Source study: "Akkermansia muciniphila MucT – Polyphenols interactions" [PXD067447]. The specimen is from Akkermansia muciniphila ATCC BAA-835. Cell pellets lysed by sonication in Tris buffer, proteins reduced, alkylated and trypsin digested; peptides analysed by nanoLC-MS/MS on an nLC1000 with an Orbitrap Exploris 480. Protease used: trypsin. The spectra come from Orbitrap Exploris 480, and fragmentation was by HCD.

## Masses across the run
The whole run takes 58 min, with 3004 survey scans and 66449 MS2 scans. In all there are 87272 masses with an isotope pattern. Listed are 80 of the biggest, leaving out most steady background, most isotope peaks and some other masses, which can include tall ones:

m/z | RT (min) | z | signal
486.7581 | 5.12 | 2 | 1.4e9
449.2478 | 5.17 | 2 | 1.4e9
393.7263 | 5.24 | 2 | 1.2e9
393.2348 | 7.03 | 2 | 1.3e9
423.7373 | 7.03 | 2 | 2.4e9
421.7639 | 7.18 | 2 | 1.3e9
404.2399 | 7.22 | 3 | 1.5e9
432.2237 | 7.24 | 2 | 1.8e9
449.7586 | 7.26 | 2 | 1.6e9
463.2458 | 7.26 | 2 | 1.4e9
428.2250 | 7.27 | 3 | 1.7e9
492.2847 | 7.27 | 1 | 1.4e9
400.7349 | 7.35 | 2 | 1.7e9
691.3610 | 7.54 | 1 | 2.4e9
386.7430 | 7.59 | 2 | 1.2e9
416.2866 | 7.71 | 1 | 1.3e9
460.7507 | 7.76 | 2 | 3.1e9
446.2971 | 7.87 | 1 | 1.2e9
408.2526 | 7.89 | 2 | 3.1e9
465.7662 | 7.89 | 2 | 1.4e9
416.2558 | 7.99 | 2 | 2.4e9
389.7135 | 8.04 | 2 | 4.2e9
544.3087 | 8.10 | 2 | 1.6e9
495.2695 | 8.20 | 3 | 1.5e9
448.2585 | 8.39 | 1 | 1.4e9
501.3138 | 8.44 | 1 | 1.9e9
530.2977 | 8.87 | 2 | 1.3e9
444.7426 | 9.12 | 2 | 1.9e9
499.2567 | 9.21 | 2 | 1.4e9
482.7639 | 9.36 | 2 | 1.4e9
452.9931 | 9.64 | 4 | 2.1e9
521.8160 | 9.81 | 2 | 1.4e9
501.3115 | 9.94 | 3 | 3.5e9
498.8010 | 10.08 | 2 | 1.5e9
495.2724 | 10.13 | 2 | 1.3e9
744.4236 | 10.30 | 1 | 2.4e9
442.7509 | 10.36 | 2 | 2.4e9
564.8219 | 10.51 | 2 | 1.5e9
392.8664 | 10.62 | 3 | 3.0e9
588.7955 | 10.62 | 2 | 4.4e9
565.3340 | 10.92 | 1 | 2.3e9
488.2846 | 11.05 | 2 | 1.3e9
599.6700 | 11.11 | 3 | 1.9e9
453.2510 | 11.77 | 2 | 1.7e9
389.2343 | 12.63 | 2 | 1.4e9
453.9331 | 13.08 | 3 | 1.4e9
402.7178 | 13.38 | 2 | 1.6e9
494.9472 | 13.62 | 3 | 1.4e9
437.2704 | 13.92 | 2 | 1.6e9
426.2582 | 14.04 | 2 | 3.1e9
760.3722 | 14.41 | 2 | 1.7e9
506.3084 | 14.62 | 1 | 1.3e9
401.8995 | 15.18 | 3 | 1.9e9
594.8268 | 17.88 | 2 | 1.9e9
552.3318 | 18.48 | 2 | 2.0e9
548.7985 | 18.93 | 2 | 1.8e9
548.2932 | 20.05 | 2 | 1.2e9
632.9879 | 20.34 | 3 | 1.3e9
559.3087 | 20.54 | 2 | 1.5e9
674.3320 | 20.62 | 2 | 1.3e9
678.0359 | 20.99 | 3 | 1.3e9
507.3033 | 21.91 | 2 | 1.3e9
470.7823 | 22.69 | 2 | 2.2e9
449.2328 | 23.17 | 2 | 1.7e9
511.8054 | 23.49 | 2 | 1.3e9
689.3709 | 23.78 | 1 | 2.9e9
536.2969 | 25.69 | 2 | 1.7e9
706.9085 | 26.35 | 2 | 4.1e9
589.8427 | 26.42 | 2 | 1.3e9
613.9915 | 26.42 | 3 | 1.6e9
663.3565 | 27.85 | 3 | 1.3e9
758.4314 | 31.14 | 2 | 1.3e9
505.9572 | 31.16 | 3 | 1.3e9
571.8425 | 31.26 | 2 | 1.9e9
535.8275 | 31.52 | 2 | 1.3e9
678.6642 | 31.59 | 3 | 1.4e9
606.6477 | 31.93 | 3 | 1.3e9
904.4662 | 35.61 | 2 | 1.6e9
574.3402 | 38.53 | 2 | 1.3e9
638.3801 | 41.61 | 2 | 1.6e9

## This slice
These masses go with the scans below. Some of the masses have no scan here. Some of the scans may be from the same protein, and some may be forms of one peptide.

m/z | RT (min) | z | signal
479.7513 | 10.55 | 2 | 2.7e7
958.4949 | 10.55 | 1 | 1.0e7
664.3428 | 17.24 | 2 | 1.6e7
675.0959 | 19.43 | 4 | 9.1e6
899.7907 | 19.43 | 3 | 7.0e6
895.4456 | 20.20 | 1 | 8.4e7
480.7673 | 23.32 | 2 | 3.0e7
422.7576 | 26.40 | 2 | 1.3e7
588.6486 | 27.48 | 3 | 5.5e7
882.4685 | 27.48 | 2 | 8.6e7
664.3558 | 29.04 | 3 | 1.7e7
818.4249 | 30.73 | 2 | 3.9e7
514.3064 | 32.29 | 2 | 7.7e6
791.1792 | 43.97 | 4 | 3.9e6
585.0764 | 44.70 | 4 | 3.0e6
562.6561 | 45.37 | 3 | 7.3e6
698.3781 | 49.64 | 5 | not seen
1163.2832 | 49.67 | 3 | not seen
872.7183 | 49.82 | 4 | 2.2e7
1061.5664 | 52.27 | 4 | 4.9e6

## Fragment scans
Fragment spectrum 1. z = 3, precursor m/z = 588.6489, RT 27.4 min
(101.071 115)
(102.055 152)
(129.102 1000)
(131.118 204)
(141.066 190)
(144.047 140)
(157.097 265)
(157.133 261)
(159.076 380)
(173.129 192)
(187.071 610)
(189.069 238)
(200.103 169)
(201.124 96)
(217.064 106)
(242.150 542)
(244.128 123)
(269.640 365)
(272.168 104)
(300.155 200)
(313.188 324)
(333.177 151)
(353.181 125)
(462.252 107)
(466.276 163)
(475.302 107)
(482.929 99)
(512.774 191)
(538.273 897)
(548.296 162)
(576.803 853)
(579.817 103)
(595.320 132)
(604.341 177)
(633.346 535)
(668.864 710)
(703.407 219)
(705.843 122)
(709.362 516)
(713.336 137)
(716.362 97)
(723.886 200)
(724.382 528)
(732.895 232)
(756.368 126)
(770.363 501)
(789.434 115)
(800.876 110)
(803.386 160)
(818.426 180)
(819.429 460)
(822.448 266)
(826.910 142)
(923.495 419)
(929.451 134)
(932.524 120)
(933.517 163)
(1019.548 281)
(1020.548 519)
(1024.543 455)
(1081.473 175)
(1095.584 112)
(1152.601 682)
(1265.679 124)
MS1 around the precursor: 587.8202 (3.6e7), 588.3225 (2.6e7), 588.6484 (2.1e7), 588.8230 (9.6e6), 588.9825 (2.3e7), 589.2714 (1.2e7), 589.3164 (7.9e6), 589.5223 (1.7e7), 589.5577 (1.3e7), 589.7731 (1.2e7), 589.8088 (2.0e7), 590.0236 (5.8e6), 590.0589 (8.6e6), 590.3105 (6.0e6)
First choice: GELQAIGATTLNEYRK
Reliability: 99%
Alternatives: none found
Source protein: ATPase AAA-2 domain protein (Amuc_0059, B2ULB6)
Fragment assignments:
| m/z | ion |
|---|---|
| 129.102 | y1-18 |
| 576.803 | y10^2 |
| 668.864 | y12^2 |
| 1152.601 | y10 |
| 187.071 | b2 |
| 242.150 | int LQ |
| 633.346 | y11^2 |
| 724.382 | y13-17^2 |
| 709.362 | y5 |
| 1024.543 | y8 |
| 923.495 | y7 |
| 159.076 | a2 |
| 313.188 | int LQA |
| 822.448 | y6 |
| 732.895 | y13^2 |
| 300.155 | b3 |
| 723.886 | y13-18^2 |
| 512.774 | y8^2 |
| 200.103 | int QA |
| 466.276 | y3 |
| 548.296 | y9^2 |
| 102.055 | imm E |
| 595.320 | y4 |
| 1265.679 | y11 |
| 101.071 | imm Q |
| 789.434 | y14^2 |
| 1095.584 | y9 |
| 462.252 | y7^2 |

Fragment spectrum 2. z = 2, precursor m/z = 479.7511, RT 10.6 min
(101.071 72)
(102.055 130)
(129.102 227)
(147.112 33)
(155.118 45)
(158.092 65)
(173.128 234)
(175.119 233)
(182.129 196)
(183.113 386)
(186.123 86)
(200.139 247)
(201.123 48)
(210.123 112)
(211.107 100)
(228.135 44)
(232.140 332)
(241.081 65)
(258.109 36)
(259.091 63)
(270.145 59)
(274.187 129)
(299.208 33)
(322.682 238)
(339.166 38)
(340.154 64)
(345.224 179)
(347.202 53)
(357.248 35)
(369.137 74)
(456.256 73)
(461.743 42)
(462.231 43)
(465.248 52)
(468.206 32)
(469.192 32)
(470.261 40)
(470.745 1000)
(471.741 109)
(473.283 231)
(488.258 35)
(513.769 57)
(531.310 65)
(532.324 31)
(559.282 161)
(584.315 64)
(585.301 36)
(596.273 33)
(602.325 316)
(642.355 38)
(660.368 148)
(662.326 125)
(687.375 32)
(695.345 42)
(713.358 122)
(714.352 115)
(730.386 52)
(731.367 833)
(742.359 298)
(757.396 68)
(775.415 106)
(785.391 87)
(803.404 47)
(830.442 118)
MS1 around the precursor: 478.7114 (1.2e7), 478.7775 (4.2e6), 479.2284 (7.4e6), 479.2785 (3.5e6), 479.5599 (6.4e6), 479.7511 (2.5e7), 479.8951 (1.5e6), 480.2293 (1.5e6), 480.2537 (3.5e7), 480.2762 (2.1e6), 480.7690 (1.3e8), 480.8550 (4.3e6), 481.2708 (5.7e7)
First choice: QVEEQIGR
Reliability: 99%
Alternatives: none found
Source protein: ATPase AAA-2 domain protein (Amuc_0059, B2ULB6)
Fragment assignments:
| m/z | ion |
|---|---|
| 470.745 | precursor-18^2 |
| 731.367 | y6 |
| 232.140 | y2 |
| 602.325 | y5 |
| 200.139 | a2 |
| 175.119 | y1 |
| 473.283 | y4 |
| 345.224 | y3 |
| 102.055 | imm E |
| 713.358 | y6-18 |
| 830.442 | y7 |
| 210.123 | b2-18 |
| 211.107 | b2-17 |
| 456.256 | y4-17 |
| 101.071 | a1 |
| 158.092 | y1-17 |
| 241.081 | int EE-18 |
| 584.315 | y5-18 |
| 340.154 | b3-17 |
| 259.091 | int EE |
| 228.135 | b2 |
| 339.166 | b3-18 |
| 585.301 | y5-17 |
| 258.109 | int EQ |
| 469.192 | b4-17 |
| 468.206 | b4-18 |
Likely interfering peptide: M[Oxidation]FDPNQKPDTAR (3+, m/z 479.23): y3 347.202, y4 462.231, y5 559.282, y6 687.375

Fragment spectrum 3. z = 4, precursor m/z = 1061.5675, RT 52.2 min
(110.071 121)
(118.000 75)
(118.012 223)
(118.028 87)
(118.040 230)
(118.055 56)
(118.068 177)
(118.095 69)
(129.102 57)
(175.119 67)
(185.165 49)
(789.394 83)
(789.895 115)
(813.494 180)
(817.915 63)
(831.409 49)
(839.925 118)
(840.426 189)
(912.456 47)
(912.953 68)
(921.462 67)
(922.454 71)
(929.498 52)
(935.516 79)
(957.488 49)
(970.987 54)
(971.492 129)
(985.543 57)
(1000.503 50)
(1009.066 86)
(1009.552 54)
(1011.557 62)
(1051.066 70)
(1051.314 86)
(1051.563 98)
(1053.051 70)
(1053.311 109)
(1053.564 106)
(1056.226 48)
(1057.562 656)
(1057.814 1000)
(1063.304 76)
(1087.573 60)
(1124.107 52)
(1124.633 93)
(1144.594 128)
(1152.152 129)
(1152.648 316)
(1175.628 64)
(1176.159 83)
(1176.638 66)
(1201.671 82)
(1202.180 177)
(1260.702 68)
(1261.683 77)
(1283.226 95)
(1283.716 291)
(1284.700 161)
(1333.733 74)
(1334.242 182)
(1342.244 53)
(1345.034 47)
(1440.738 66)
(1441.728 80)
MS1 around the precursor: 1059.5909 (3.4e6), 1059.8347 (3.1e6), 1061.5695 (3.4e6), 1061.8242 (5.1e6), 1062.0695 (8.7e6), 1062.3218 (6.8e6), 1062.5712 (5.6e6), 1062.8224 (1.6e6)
First choice: VLAMANREAQELNHTYVGTEHLLLGLIRDGDGVAGQILR
Reliability: 60%
Alternatives: none found
Source protein: ATPase AAA-2 domain protein (Amuc_0059, B2ULB6), if the peptide is right
Fragment assignments:
| m/z | ion |
|---|---|
| 1152.648 | y22^2 M+1 |
| 840.426 | b15^2 M+1 |
| 1334.242 | y25^2 M+1 |
| 813.494 | y8 |
| 1202.180 | y23^2 M+1 |
| 1152.152 | y22^2 |
| 110.071 | imm H |
| 839.925 | b15^2 |
| 789.895 | b14^2 M+1 |
| 1283.226 | y24^2 |
| 789.394 | b14^2 |
| 1201.671 | y23^2 |
| 1333.733 | y25^2 |
| 912.953 | b16-17^2 |
| 921.462 | b16^2 |
| 175.119 | y1 |
| 1440.738 | b13 |
| 985.543 | y10 |
| 970.987 | b17^2 |
| 185.165 | a2 |
| 831.409 | b15-17^2 |
| 912.456 | b16-18^2 |

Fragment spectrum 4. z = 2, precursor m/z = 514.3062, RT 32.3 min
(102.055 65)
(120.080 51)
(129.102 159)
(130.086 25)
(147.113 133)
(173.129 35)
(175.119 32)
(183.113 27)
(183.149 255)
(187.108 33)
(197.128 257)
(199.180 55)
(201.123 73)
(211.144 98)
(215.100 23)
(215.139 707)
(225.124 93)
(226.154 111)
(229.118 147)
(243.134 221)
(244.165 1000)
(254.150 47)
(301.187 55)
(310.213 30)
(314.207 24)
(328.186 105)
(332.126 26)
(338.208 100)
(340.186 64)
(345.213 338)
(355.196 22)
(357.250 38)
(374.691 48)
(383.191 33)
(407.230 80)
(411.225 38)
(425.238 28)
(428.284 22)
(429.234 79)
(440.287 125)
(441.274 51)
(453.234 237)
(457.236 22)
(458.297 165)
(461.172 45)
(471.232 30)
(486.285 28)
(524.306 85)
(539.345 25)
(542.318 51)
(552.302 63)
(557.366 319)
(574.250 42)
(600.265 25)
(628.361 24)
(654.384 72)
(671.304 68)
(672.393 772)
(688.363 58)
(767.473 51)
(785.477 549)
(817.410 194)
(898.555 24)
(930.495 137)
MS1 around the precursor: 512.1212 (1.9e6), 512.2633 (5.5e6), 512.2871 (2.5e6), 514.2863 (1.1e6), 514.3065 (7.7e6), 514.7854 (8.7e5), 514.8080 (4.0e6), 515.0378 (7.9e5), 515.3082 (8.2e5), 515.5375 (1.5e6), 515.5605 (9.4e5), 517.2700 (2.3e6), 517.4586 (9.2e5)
First choice: ELLDVLTPK
Reliability: 99%
Alternatives: none found
Source protein: ATPase AAA-2 domain protein (Amuc_0059, B2ULB6)
Fragment assignments:
| m/z | ion |
|---|---|
| 244.165 | y2 |
| 672.393 | y6 |
| 215.139 | a2 |
| 785.477 | y7 |
| 345.213 | y3 |
| 557.366 | y5 |
| 453.234 | b4-18 |
| 243.134 | b2 |
| 458.297 | y4 |
| 129.102 | y1-18 |
| 229.118 | int LD |
| 147.113 | y1 |
| 440.287 | y4-18 |
| 226.154 | y2-18 |
| 328.186 | y3-17 |
| 338.208 | b3-18 |
| 225.124 | b2-18 |
| 429.234 | int DVLT |
| 201.123 | int LD-28 |
| 654.384 | y6-18 |
| 102.055 | a1 |
| 552.302 | b5-18 |
| 767.473 | y7-18 |
| 441.274 | y4-17 |
| 130.086 | y1-17 |
| 898.555 | y8 |
| 314.207 | int VLT |

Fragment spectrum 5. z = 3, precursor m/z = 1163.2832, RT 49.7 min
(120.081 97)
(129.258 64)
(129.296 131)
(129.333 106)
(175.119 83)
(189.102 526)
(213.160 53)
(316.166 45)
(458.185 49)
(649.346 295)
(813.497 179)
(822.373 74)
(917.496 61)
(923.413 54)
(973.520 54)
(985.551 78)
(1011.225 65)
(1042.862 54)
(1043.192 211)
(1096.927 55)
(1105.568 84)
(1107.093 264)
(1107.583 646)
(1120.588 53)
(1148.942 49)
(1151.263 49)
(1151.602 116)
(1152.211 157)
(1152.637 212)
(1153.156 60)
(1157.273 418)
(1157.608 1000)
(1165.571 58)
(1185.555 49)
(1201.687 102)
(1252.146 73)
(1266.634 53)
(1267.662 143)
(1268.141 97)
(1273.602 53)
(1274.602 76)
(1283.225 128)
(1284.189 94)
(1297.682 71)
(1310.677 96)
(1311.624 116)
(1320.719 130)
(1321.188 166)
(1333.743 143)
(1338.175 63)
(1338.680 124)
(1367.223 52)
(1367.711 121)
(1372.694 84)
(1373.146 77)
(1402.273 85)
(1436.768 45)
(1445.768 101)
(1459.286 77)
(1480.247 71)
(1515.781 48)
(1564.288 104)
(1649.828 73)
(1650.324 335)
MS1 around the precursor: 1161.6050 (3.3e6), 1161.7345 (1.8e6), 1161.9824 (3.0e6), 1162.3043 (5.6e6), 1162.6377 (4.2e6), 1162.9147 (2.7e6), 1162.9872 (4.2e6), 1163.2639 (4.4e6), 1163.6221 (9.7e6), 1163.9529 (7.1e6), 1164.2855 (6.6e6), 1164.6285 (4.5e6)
First choice: EAQELNHTYVGTEHLLLGLIRDGDGVAGQILR
Reliability: 90%
Alternatives: none found
Source protein: ATPase AAA-2 domain protein (Amuc_0059, B2ULB6)
Fragment assignments:
| m/z | ion |
|---|---|
| 1157.608 | precursor-17^3 |
| 1107.583 | b20-18^2 |
| 1157.273 | precursor-18^3 |
| 813.497 | y8 |
| 1333.743 | y25^2 |
| 1283.225 | y24^2 |
| 1338.680 | b24^2 M+1 |
| 1201.687 | y23^2 |
| 1402.273 | y26^2 |
| 175.119 | y1 |
| 985.551 | y10 |
| 1459.286 | y27^2 |
| 822.373 | b7 |
| 1252.146 | b22^2 |
| 1480.247 | b28^2 |
| 1338.175 | b24^2 |
| 923.413 | b8 |
| 1185.555 | b10 |
| 458.185 | b4 |

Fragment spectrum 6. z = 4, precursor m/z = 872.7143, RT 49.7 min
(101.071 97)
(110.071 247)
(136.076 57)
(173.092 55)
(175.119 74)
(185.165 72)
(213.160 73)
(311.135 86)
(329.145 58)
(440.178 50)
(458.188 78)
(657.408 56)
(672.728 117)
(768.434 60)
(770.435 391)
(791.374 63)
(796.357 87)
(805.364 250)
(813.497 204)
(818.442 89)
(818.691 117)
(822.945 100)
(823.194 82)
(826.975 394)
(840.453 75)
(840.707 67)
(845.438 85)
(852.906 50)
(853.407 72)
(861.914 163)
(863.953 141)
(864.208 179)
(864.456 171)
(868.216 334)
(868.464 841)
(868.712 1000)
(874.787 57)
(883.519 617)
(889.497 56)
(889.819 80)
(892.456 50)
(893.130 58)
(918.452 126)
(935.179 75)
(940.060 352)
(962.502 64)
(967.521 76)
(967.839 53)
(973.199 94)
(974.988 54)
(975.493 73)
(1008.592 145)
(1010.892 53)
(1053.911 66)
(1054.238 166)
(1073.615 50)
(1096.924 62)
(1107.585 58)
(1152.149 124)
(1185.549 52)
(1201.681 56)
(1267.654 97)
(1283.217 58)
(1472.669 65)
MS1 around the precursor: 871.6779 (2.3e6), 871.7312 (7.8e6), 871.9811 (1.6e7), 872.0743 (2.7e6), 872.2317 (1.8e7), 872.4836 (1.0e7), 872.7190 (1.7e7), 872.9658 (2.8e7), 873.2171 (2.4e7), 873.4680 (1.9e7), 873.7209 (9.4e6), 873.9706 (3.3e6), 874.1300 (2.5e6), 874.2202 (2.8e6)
The same neutral mass as scan 5, in a different charge state and at about the same time. Recurring here: scan 5's b4, b10, y1, y8, y23^2 and y24^2.
First choice: EAQELNHTYVGTEHLLLGLIRDGDGVAGQILR
Reliability: 99%
Alternatives: none found
Source protein: ATPase AAA-2 domain protein (Amuc_0059, B2ULB6)
Fragment assignments:
| m/z | ion |
|---|---|
| 868.712 | precursor-17^4 M+1 |
| 868.464 | precursor-17^4 |
| 883.519 | y17^2 |
| 826.975 | y16^2 |
| 770.435 | y15^2 |
| 940.060 | y18^2 |
| 868.216 | precursor-18^4 |
| 805.364 | b14^2 |
| 110.071 | imm H |
| 813.497 | y8 |
| 1054.238 | y29^3 M+1 |
| 861.914 | b15^2 |
| 1008.592 | y19^2 |
| 918.452 | b16^2 |
| 1152.149 | y22^2 |
| 672.728 | y19^3 |
| 101.071 | imm Q |
| 973.199 | y27^3 |
| 796.357 | b14-18^2 |
| 311.135 | b3-18 |
| 458.188 | b4 |
| 967.521 | y10-18 |
| 840.453 | y31^4 |
| 935.179 | y26^3 |
| 175.119 | y1 |
| 975.493 | b17^2 M+1 |
| 853.407 | b15-17^2 |
| 840.707 | y31^4 M+1 |
| 1053.911 | y29^3 |
| 1472.669 | b13 |
| 768.434 | y22^3 |
| 1283.217 | y24^2 |
| 329.145 | b3 |
| 1107.585 | b20-18^2 |
| 136.076 | imm Y |
| 657.408 | y6 |
| 889.497 | y25^3 |
| 1201.681 | y23^2 |
| 173.092 | a2 |
| 974.988 | b17^2 |
| 1010.892 | y28^3 |
| 1185.549 | b10 |
| 892.456 | b24^3 |
| 852.906 | b15-18^2 |
| 440.178 | b4-18 |

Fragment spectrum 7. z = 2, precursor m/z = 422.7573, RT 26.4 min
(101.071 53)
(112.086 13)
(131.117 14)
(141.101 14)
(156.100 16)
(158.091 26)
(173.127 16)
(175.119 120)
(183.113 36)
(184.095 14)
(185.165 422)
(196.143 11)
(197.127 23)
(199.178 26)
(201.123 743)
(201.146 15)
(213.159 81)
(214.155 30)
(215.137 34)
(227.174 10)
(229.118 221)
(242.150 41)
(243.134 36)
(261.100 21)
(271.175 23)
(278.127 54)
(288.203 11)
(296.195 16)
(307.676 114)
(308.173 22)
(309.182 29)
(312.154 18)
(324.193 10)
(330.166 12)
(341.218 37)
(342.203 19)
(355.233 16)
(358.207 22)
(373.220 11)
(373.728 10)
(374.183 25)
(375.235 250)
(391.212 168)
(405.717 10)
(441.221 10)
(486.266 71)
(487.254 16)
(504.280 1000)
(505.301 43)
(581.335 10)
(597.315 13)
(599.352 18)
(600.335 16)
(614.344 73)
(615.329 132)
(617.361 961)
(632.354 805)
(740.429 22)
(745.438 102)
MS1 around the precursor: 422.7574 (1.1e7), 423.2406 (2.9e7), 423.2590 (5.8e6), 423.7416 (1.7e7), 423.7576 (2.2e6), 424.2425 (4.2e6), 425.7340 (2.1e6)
First choice: VIQILCR
Reliability: 99%
Alternatives: none found
Source protein: ATPase AAA-2 domain protein (Amuc_0059, B2ULB6)
Fragment assignments:
| m/z | ion |
|---|---|
| 632.354 | y5 |
| 185.165 | a2 |
| 391.212 | y3 |
| 615.329 | y5-17 |
| 175.119 | y1 |
| 745.438 | y6 |
| 213.159 | b2 |
| 278.127 | y2 |
| 101.071 | imm Q |
| 341.218 | b3 |
| 158.091 | y1-17 |
| 374.183 | y3-17 |
| 261.100 | y2-17 |
| 355.233 | int IQI |
| 112.086 | imm R-17 |
| 373.220 | y6^2 |
| 324.193 | b3-17 |

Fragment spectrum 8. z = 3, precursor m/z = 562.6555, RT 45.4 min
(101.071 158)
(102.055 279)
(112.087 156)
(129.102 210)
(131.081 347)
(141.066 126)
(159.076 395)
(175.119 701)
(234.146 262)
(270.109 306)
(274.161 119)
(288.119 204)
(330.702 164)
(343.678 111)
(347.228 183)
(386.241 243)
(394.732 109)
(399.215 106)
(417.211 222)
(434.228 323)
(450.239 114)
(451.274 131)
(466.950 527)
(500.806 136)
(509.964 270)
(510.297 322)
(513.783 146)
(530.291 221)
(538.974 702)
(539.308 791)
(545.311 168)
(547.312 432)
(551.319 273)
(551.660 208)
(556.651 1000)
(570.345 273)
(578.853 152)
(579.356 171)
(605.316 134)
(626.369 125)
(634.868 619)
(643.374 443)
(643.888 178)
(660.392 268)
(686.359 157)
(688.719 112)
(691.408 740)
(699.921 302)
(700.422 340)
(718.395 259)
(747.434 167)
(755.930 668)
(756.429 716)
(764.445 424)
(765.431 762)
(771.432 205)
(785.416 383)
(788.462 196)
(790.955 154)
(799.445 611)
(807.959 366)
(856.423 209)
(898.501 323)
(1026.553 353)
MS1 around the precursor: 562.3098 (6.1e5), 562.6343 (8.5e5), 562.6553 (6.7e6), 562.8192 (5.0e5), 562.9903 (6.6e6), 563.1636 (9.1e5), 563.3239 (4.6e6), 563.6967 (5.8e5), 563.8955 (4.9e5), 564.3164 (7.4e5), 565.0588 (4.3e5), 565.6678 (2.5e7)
First choice: ASEIERVIQILCRR
Reliability: 99%
Alternatives: none found
Source protein: ATPase AAA-2 domain protein (Amuc_0059, B2ULB6)
Fragment assignments:
| m/z | ion |
|---|---|
| 556.651 | precursor-18^3 |
| 539.308 | y13^3 M+1 |
| 691.408 | y11-17^2 |
| 756.429 | b13^2 |
| 538.974 | y13^3 |
| 175.119 | y1 |
| 755.930 | y12-17^2 |
| 634.868 | y10-17^2 |
| 799.445 | y13-17^2 |
| 466.950 | y11^3 |
| 643.374 | y10^2 |
| 547.312 | y4 |
| 764.445 | y12^2 |
| 159.076 | b2 |
| 785.416 | b7 |
| 807.959 | y13^2 |
| 1026.553 | b9 |
| 131.081 | a2 |
| 700.422 | y11^2 M+1 |
| 434.228 | y3 |
| 898.501 | b8 |
| 510.297 | y12^3 M+1 |
| 270.109 | b3-18 |
| 699.921 | y11^2 |
| 102.055 | imm E |
| 570.345 | y9-17^2 |
| 509.964 | y12^3 |
| 660.392 | y5 |
| 530.291 | y4-17 |
| 771.432 | y6-17 |
| 288.119 | b3 |
| 788.462 | y6 |
| 579.356 | y9^2 M+1 |
| 330.702 | y5^2 |
| 101.071 | imm Q |
| 112.087 | imm R-17 |
| 578.853 | y9^2 |
| 513.783 | b9^2 |
| 500.806 | y8^2 |
| 451.274 | y7^2 |
| 141.066 | b2-18 |
| 274.161 | y4^2 |
| 343.678 | b6^2 |
| 394.732 | y6^2 |
Likely interfering peptide: KTPEVWDILEEVTK (3+, m/z 562.97): y3 347.228, y5 605.316, y6 718.395, b7 856.423

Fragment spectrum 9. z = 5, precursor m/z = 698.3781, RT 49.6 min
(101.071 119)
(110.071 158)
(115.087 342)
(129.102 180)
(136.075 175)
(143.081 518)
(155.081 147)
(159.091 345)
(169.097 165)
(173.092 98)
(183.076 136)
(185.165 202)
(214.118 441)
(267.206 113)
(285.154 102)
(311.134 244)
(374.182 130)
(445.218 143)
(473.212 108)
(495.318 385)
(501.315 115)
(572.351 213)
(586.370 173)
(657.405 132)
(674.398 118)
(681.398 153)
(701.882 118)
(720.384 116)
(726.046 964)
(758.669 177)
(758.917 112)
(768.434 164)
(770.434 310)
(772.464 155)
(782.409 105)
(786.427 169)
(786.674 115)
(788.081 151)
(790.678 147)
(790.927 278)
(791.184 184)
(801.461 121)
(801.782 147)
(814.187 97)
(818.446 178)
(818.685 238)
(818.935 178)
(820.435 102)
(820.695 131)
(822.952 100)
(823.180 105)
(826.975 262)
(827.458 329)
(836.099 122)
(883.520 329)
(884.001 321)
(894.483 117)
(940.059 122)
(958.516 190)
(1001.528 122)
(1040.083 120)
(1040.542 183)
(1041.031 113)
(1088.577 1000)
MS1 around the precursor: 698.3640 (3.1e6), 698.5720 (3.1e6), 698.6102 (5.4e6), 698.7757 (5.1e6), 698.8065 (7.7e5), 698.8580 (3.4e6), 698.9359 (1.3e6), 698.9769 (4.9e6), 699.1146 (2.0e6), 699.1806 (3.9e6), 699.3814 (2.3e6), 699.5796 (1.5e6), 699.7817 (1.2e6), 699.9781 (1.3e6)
The same neutral mass as scan 6, in a different charge state and at about the same time. Recurring here: scan 6's y6, y15^2, y16^2, y17^2, y18^2 and y22^3.
First choice: EAQELNHTYVGTEHLLLGLIRDGDGVAGQILR
Reliability: 90%
Alternatives: none found
Source protein: ATPase AAA-2 domain protein (Amuc_0059, B2ULB6)
Fragment assignments:
| m/z | ion |
|---|---|
| 883.520 | y17^2 |
| 770.434 | y15^2 |
| 826.975 | y16^2 |
| 311.134 | b3-18 |
| 136.075 | imm Y |
| 586.370 | y5 |
| 768.434 | y22^3 |
| 110.071 | imm H |
| 183.076 | b2-18 |
| 657.405 | y6 |
| 940.059 | y18^2 |
| 801.461 | y23^3 |
| 101.071 | imm Q |
| 173.092 | a2 |
Likely interfering peptide: AAAASGWPYEDLCEKIAELSLATPRK (4+, m/z 698.36): b2 143.081, b3 214.118, b4 285.154, y4 501.315, y5 572.351, y7 772.464

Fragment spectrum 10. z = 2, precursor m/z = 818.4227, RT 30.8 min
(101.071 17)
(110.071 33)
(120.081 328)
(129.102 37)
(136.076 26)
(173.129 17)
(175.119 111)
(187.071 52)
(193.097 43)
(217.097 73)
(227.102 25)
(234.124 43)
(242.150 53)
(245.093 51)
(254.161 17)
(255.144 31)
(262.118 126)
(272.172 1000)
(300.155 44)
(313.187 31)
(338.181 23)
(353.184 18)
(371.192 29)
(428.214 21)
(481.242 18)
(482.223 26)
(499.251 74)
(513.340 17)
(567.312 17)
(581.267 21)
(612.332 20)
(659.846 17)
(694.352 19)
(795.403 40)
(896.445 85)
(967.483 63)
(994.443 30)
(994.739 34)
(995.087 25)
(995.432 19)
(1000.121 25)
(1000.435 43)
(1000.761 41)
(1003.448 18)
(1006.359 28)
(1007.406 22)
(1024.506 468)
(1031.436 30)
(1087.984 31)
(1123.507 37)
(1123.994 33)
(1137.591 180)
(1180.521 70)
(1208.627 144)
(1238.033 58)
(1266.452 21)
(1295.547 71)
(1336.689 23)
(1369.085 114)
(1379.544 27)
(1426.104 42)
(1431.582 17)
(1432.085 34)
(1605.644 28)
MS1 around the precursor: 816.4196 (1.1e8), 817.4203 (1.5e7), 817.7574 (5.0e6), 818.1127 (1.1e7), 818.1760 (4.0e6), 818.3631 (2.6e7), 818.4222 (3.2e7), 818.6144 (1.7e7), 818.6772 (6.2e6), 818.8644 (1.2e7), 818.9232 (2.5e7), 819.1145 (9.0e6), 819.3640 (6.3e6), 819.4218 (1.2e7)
Compared with scan 1, the neutral mass is about 128.09 Da lighter. Shared peaks include that scan's b2 and b3. Shifted by that mass: scan 1's y3 to 338.181 (y2 here), y5 to 581.267 (y4 here), y6 to 694.352 (y5 here), y7 to 795.403 (y6 here), y8 to 896.445 (y7 here).
First choice: GELQAIGATTLNEYR
Reliability: 99%
Alternatives: none found
Source protein: ATPase AAA-2 domain protein (Amuc_0059, B2ULB6)
Fragment assignments:
| m/z | ion |
|---|---|
| 1024.506 | y9 |
| 1137.591 | y10 |
| 1208.627 | y11 |
| 175.119 | y1 |
| 896.445 | y7 |
| 499.251 | b5 |
| 967.483 | y8 |
| 242.150 | int AIG |
| 187.071 | b2 |
| 300.155 | b3 |
| 795.403 | y6 |
| 313.187 | int LQA |
| 371.192 | int ELQ |
| 136.076 | imm Y |
| 482.223 | b5-17 |
| 1336.689 | y12 |
| 338.181 | y2 |
| 581.267 | y4 |
| 428.214 | b4 |
| 612.332 | b6 |
| 694.352 | y5 |
| 353.184 | int ELQ-18 |
| 481.242 | b5-18 |
| 101.071 | imm Q |
| 659.846 | y12-18^2 |

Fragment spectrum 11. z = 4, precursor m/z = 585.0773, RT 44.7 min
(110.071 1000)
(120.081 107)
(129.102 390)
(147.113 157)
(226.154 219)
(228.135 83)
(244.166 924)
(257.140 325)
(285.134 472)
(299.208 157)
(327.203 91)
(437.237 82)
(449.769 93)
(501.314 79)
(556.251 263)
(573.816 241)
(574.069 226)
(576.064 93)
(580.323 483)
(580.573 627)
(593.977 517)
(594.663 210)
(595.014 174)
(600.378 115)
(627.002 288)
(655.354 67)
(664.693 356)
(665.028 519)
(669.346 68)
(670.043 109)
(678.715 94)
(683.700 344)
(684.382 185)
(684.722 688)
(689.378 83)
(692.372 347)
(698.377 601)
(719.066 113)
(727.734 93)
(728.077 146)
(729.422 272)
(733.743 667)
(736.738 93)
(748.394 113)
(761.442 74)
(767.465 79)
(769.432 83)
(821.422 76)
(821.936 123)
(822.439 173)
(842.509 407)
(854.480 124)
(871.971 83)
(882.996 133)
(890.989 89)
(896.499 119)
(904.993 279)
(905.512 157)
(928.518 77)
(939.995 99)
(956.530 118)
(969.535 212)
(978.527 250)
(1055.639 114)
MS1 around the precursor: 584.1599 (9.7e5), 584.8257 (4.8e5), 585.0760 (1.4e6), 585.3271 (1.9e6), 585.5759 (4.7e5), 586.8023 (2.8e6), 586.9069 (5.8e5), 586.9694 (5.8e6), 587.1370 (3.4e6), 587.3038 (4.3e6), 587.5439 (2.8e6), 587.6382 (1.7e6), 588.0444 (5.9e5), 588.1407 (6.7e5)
First choice: HFGVDLEQARRELLDVLTPK at M+1
Reliability: 99%
Alternatives: none found
Source protein: ATPase AAA-2 domain protein (Amuc_0059, B2ULB6)
Fragment assignments:
| m/z | ion |
|---|---|
| 110.071 | imm H |
| 244.166 | y2 |
| 684.722 | y18^3 |
| 733.743 | y19^3 |
| 580.573 | precursor-17^4 |
| 698.377 | b18^3 |
| 665.028 | b17^3 M+1 |
| 593.977 | b15^3 |
| 580.323 | precursor-18^4 |
| 285.134 | b2 |
| 129.102 | y1-18 |
| 664.693 | b17^3 |
| 257.140 | a2 |
| 627.002 | b16^3 |
| 556.251 | b5 |
| 226.154 | y2-18 |
| 147.113 | y1 |
| 120.081 | imm F |
| 939.995 | b16^2 |
| 327.203 | y3-18 |
| 767.465 | y7-18 |
| 761.442 | y13-17^2 |

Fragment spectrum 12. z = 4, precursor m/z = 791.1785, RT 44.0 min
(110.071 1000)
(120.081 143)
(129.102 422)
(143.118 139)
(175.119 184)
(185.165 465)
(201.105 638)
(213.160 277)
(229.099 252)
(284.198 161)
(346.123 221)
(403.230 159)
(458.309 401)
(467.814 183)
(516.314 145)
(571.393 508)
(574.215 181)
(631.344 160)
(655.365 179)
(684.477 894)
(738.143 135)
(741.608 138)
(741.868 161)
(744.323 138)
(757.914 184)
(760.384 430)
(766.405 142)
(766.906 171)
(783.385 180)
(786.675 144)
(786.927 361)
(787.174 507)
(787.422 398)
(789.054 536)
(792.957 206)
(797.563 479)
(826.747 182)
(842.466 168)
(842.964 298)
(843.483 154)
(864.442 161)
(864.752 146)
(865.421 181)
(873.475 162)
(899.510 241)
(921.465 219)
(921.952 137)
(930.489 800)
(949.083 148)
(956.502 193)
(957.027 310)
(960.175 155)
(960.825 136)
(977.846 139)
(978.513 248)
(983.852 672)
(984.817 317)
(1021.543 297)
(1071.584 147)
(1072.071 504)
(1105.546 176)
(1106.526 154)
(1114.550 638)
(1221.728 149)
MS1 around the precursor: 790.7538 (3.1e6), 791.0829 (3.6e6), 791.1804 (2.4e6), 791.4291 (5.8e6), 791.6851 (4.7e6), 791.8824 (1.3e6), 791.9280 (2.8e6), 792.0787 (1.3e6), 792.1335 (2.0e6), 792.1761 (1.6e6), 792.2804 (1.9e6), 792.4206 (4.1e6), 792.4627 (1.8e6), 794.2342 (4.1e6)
First choice: VLAMANREAQELNHTYVGTEHLLLGLIR
Reliability: 90%
Alternatives: none found
Source protein: ATPase AAA-2 domain protein (Amuc_0059, B2ULB6)
Fragment assignments:
| m/z | ion |
|---|---|
| 110.071 | imm H |
| 684.477 | y6 |
| 983.852 | y26^3 |
| 1114.550 | b20^2 |
| 789.054 | b21^3 |
| 571.393 | y5 |
| 787.174 | precursor-17^4 M+1 |
| 797.563 | y7 |
| 185.165 | a2 |
| 458.309 | y4 |
| 787.422 | precursor-17^4 M+2 |
| 786.927 | precursor-17^4 |
| 1021.543 | y27^3 |
| 213.160 | b2 |
| 921.465 | b16^2 |
| 792.957 | y14^2 |
| 956.502 | b9 |
| 175.119 | y1 |
| 467.814 | y8^2 |
| 826.747 | b22^3 |
| 1105.546 | b20-18^2 |
| 284.198 | b3 |
| 864.442 | b23^3 |
| 960.175 | y25^3 |
| 1221.728 | y11 |
| 786.675 | precursor-18^4 |
| 738.143 | y26^4 |

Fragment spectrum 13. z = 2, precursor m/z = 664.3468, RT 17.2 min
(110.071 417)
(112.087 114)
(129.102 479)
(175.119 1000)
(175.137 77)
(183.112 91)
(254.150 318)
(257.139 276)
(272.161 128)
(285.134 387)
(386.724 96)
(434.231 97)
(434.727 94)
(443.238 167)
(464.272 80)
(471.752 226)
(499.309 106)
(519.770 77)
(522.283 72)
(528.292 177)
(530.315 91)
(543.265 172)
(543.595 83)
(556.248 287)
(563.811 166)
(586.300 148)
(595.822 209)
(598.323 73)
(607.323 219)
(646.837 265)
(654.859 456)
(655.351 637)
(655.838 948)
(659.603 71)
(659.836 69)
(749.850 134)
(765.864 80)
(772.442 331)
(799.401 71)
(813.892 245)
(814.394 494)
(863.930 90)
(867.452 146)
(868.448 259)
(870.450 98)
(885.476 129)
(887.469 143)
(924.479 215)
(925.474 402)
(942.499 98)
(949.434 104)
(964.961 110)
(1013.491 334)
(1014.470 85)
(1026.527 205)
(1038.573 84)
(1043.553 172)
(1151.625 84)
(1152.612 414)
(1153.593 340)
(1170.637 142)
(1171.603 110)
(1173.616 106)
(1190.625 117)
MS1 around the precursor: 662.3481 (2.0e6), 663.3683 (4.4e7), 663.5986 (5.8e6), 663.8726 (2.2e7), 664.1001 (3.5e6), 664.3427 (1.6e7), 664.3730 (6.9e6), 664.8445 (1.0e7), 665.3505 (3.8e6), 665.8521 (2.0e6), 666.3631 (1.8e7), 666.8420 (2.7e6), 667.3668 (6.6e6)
First choice: HFGVDLEQARR
Reliability: 99%
Alternatives: none found
Source protein: ATPase AAA-2 domain protein (Amuc_0059, B2ULB6)
Fragment assignments:
| m/z | ion |
|---|---|
| 175.119 | y1 |
| 655.838 | precursor-17^2 |
| 110.071 | imm H |
| 285.134 | b2 |
| 772.442 | y6 |
| 556.248 | b5 |
| 257.139 | a2 |
| 595.822 | y10^2 |
| 1026.527 | y9-17 |
| 1043.553 | y9 |
| 887.469 | y7 |
| 1190.625 | y10 |
| 112.087 | imm R-17 |
| 870.450 | y7-17 |
| 386.724 | y6^2 |
| 530.315 | y4 |
| 522.283 | y9^2 |

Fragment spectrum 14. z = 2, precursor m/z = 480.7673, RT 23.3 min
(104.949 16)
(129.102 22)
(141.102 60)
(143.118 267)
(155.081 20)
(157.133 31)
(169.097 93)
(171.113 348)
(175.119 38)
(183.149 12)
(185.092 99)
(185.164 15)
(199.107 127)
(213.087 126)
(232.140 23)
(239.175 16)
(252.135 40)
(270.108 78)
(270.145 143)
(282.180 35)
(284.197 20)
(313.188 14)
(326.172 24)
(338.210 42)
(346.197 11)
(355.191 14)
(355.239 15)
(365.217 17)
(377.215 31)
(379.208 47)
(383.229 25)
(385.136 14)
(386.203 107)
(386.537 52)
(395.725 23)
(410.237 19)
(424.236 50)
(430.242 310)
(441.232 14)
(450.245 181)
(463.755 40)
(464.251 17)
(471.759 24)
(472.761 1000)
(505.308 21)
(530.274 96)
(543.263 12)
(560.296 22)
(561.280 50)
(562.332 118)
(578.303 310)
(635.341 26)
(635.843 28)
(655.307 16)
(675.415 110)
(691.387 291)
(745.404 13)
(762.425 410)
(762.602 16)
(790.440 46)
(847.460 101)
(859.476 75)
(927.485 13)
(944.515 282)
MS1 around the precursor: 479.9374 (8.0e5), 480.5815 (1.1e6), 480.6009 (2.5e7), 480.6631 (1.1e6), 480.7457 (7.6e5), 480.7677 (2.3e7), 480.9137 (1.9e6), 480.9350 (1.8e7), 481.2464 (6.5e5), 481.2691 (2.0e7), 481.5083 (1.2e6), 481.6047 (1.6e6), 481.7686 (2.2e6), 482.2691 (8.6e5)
First choice: TPALQAFGR
Reliability: 99%
Alternatives: none found
Source protein: ATPase AAA-2 domain protein (Amuc_0059, B2ULB6)
Fragment assignments:
| m/z | ion |
|---|---|
| 762.425 | y7 |
| 171.113 | a2 |
| 430.242 | y8^2 |
| 578.303 | y5 |
| 691.387 | y6 |
| 450.245 | y4 |
| 270.145 | b3 |
| 199.107 | b2 |
| 169.097 | int PA |
| 859.476 | y8 |
| 141.102 | int PA-28 |
| 561.280 | y5-17 |
| 379.208 | y3 |
| 252.135 | b3-18 |
| 175.119 | y1 |
| 282.180 | int PAL |
| 383.229 | b4 |
| 471.759 | precursor-18^2 |
| 232.140 | y2 |
| 410.237 | int PALQ |
| 365.217 | b4-18 |
| 313.188 | int ALQ |
| 745.404 | y7-17 |
| 346.197 | y6^2 |
Likely interfering peptide: AVLPDPGDLGKTTR (3+, m/z 480.60): b3 284.197, y3 377.215, y4 505.308, y5 562.332, y6 675.415, y7 790.440, y8 847.460, y9 944.515

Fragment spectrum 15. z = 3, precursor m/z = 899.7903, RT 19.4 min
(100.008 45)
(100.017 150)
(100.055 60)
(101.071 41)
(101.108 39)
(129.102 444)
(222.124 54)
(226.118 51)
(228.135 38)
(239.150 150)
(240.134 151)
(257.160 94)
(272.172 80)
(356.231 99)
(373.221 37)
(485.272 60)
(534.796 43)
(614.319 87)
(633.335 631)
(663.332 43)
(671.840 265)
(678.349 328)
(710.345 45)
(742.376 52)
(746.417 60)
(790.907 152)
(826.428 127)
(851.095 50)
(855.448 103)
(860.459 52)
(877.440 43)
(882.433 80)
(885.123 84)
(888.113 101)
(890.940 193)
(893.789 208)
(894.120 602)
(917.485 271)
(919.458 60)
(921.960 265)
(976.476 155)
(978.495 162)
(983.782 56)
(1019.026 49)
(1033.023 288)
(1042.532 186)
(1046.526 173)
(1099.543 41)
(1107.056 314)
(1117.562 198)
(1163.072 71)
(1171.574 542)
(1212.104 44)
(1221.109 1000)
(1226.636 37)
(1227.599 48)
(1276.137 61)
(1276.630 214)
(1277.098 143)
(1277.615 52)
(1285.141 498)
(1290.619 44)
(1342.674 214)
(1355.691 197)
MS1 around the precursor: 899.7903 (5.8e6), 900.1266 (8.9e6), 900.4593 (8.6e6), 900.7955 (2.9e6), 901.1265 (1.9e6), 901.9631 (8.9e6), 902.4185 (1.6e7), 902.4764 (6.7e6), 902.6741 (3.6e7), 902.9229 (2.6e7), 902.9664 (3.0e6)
First choice: KQVEEQIGRGTEPQAEGNIPYTPR
Reliability: 99%
Alternatives: none found
Source protein: ATPase AAA-2 domain protein (Amuc_0059, B2ULB6)
Fragment assignments:
| m/z | ion |
|---|---|
| 1221.109 | y22^2 |
| 633.335 | y5 |
| 894.120 | precursor-17^3 |
| 1171.574 | y21^2 |
| 1285.141 | y23^2 |
| 678.349 | b12^2 |
| 1107.056 | y20^2 |
| 1033.023 | b19^2 |
| 917.485 | y8 |
| 921.960 | y17^2 |
| 671.840 | y12^2 |
| 1342.674 | y12 |
| 1276.630 | y23-17^2 |
| 893.789 | precursor-18^3 |
| 1117.562 | y10 |
| 1355.691 | b12 |
| 890.940 | b16^2 |
| 1042.532 | y19^2 |
| 1046.526 | y9 |
| 978.495 | y18^2 |
| 976.476 | b18^2 |
| 790.907 | b14^2 |
| 240.134 | b2-17 |
| 239.150 | b2-18 |
| 826.428 | b15^2 |
| 855.448 | b7 |
| 356.231 | b3 |
| 257.160 | b2 |
| 614.319 | b5 |
| 272.172 | y2 |
| 882.433 | b16-17^2 |
| 1163.072 | b21^2 |
| 1276.137 | y23-18^2 |
| 485.272 | b4 |
| 919.458 | b17^2 |
| 746.417 | y6 |
| 742.376 | b6 |
| 860.459 | y7 |
| 226.118 | int PQ |
| 1227.599 | y11-18 |
| 1212.104 | y22-18^2 |
| 534.796 | b9^2 |
| 663.332 | y12-17^2 |
| 1099.543 | y10-18 |
| 101.071 | imm Q |
| 101.108 | a1 |
| 228.135 | int QV |
| 373.221 | y3 |
| 1226.636 | b11 |

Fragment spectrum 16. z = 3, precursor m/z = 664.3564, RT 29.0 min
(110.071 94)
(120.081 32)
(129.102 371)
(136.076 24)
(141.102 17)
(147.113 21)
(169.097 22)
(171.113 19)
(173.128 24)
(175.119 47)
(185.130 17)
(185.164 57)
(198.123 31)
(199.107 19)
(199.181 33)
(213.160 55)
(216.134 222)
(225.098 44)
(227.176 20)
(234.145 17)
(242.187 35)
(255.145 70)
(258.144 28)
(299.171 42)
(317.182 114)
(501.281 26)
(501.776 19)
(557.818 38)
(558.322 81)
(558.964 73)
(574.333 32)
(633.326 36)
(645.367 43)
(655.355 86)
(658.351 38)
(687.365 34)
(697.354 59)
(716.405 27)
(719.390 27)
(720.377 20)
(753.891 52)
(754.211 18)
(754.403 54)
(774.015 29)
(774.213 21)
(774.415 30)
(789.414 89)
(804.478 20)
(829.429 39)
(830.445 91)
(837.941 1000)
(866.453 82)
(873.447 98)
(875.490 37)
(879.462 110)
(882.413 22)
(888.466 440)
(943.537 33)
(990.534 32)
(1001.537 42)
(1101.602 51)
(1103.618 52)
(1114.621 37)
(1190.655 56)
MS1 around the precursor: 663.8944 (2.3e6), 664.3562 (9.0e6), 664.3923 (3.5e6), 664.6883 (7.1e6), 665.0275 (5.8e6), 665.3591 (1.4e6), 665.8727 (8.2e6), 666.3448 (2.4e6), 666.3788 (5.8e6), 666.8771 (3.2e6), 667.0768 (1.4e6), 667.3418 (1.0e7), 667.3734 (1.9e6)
First choice: SKTPALQAFGRDMTQLAR
Reliability: 99%
Alternatives: none found
Source protein: ATPase AAA-2 domain protein (Amuc_0059, B2ULB6)
Fragment assignments:
| m/z | ion |
|---|---|
| 837.941 | y15^2 |
| 888.466 | y16^2 |
| 216.134 | b2 |
| 317.182 | b3 |
| 879.462 | y16-18^2 |
| 873.447 | b16^2 |
| 789.414 | y14^2 |
| 558.964 | y15^3 |
| 697.354 | y12^2 |
| 753.891 | y13^2 |
| 175.119 | y1 |
| 1001.537 | b10 |
| 299.171 | b3-18 |
| 829.429 | y15-17^2 |
| 658.351 | precursor-18^3 |
| 633.326 | y11^2 |
| 120.081 | imm F |
| 198.123 | b2-18 |
| 719.390 | y6 |
| 501.281 | b10^2 |
| 169.097 | int PA |
| 199.107 | b2-17 |
| 185.130 | int AL |
| 141.102 | int PA-28 |

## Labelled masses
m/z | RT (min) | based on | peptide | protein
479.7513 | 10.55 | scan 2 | QVEEQIGR | ATPase AAA-2 domain protein (B2ULB6)
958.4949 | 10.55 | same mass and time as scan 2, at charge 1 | QVEEQIGR | ATPase AAA-2 domain protein (B2ULB6)
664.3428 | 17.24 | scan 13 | HFGVDLEQARR | ATPase AAA-2 domain protein (B2ULB6)
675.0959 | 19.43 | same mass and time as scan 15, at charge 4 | KQVEEQIGRGTEPQAEGNIPYTPR | ATPase AAA-2 domain protein (B2ULB6)
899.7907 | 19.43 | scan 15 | KQVEEQIGRGTEPQAEGNIPYTPR | ATPase AAA-2 domain protein (B2ULB6)
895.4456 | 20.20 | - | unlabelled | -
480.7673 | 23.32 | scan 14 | TPALQAFGR | ATPase AAA-2 domain protein (B2ULB6)
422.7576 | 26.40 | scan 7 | VIQILCR | ATPase AAA-2 domain protein (B2ULB6)
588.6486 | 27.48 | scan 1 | GELQAIGATTLNEYRK | ATPase AAA-2 domain protein (B2ULB6)
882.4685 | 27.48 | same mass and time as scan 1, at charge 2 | GELQAIGATTLNEYRK | ATPase AAA-2 domain protein (B2ULB6)
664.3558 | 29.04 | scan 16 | SKTPALQAFGRDMTQLAR | ATPase AAA-2 domain protein (B2ULB6)
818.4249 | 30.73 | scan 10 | GELQAIGATTLNEYR | ATPase AAA-2 domain protein (B2ULB6)
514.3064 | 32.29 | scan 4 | ELLDVLTPK | ATPase AAA-2 domain protein (B2ULB6)
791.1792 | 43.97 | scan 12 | VLAMANREAQELNHTYVGTEHLLLGLIR | ATPase AAA-2 domain protein (B2ULB6)
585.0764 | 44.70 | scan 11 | HFGVDLEQARRELLDVLTPK at M+1 | ATPase AAA-2 domain protein (B2ULB6)
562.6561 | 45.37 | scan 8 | ASEIERVIQILCRR | ATPase AAA-2 domain protein (B2ULB6)
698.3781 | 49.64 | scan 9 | EAQELNHTYVGTEHLLLGLIRDGDGVAGQILR | ATPase AAA-2 domain protein (B2ULB6)
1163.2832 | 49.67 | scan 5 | EAQELNHTYVGTEHLLLGLIRDGDGVAGQILR | ATPase AAA-2 domain protein (B2ULB6)
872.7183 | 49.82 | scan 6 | EAQELNHTYVGTEHLLLGLIRDGDGVAGQILR | ATPase AAA-2 domain protein (B2ULB6)
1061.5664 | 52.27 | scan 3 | VLAMANREAQELNHTYVGTEHLLLGLIRDGDGVAGQILR (uncertain) | ATPase AAA-2 domain protein (B2ULB6), if the peptide is right

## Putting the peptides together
- Scans 1, 2, 4, 5, 6, 7, 8, 9, 10, 11, 12, 13, 14, 15 and 16: 13 peptides of ATPase AAA-2 domain protein (Amuc_0059, B2ULB6). These scans cover residues 60-83, 87-145, 187-204, 215-228 and 336-351 of its 860 residues. Scan 3 may belong here too.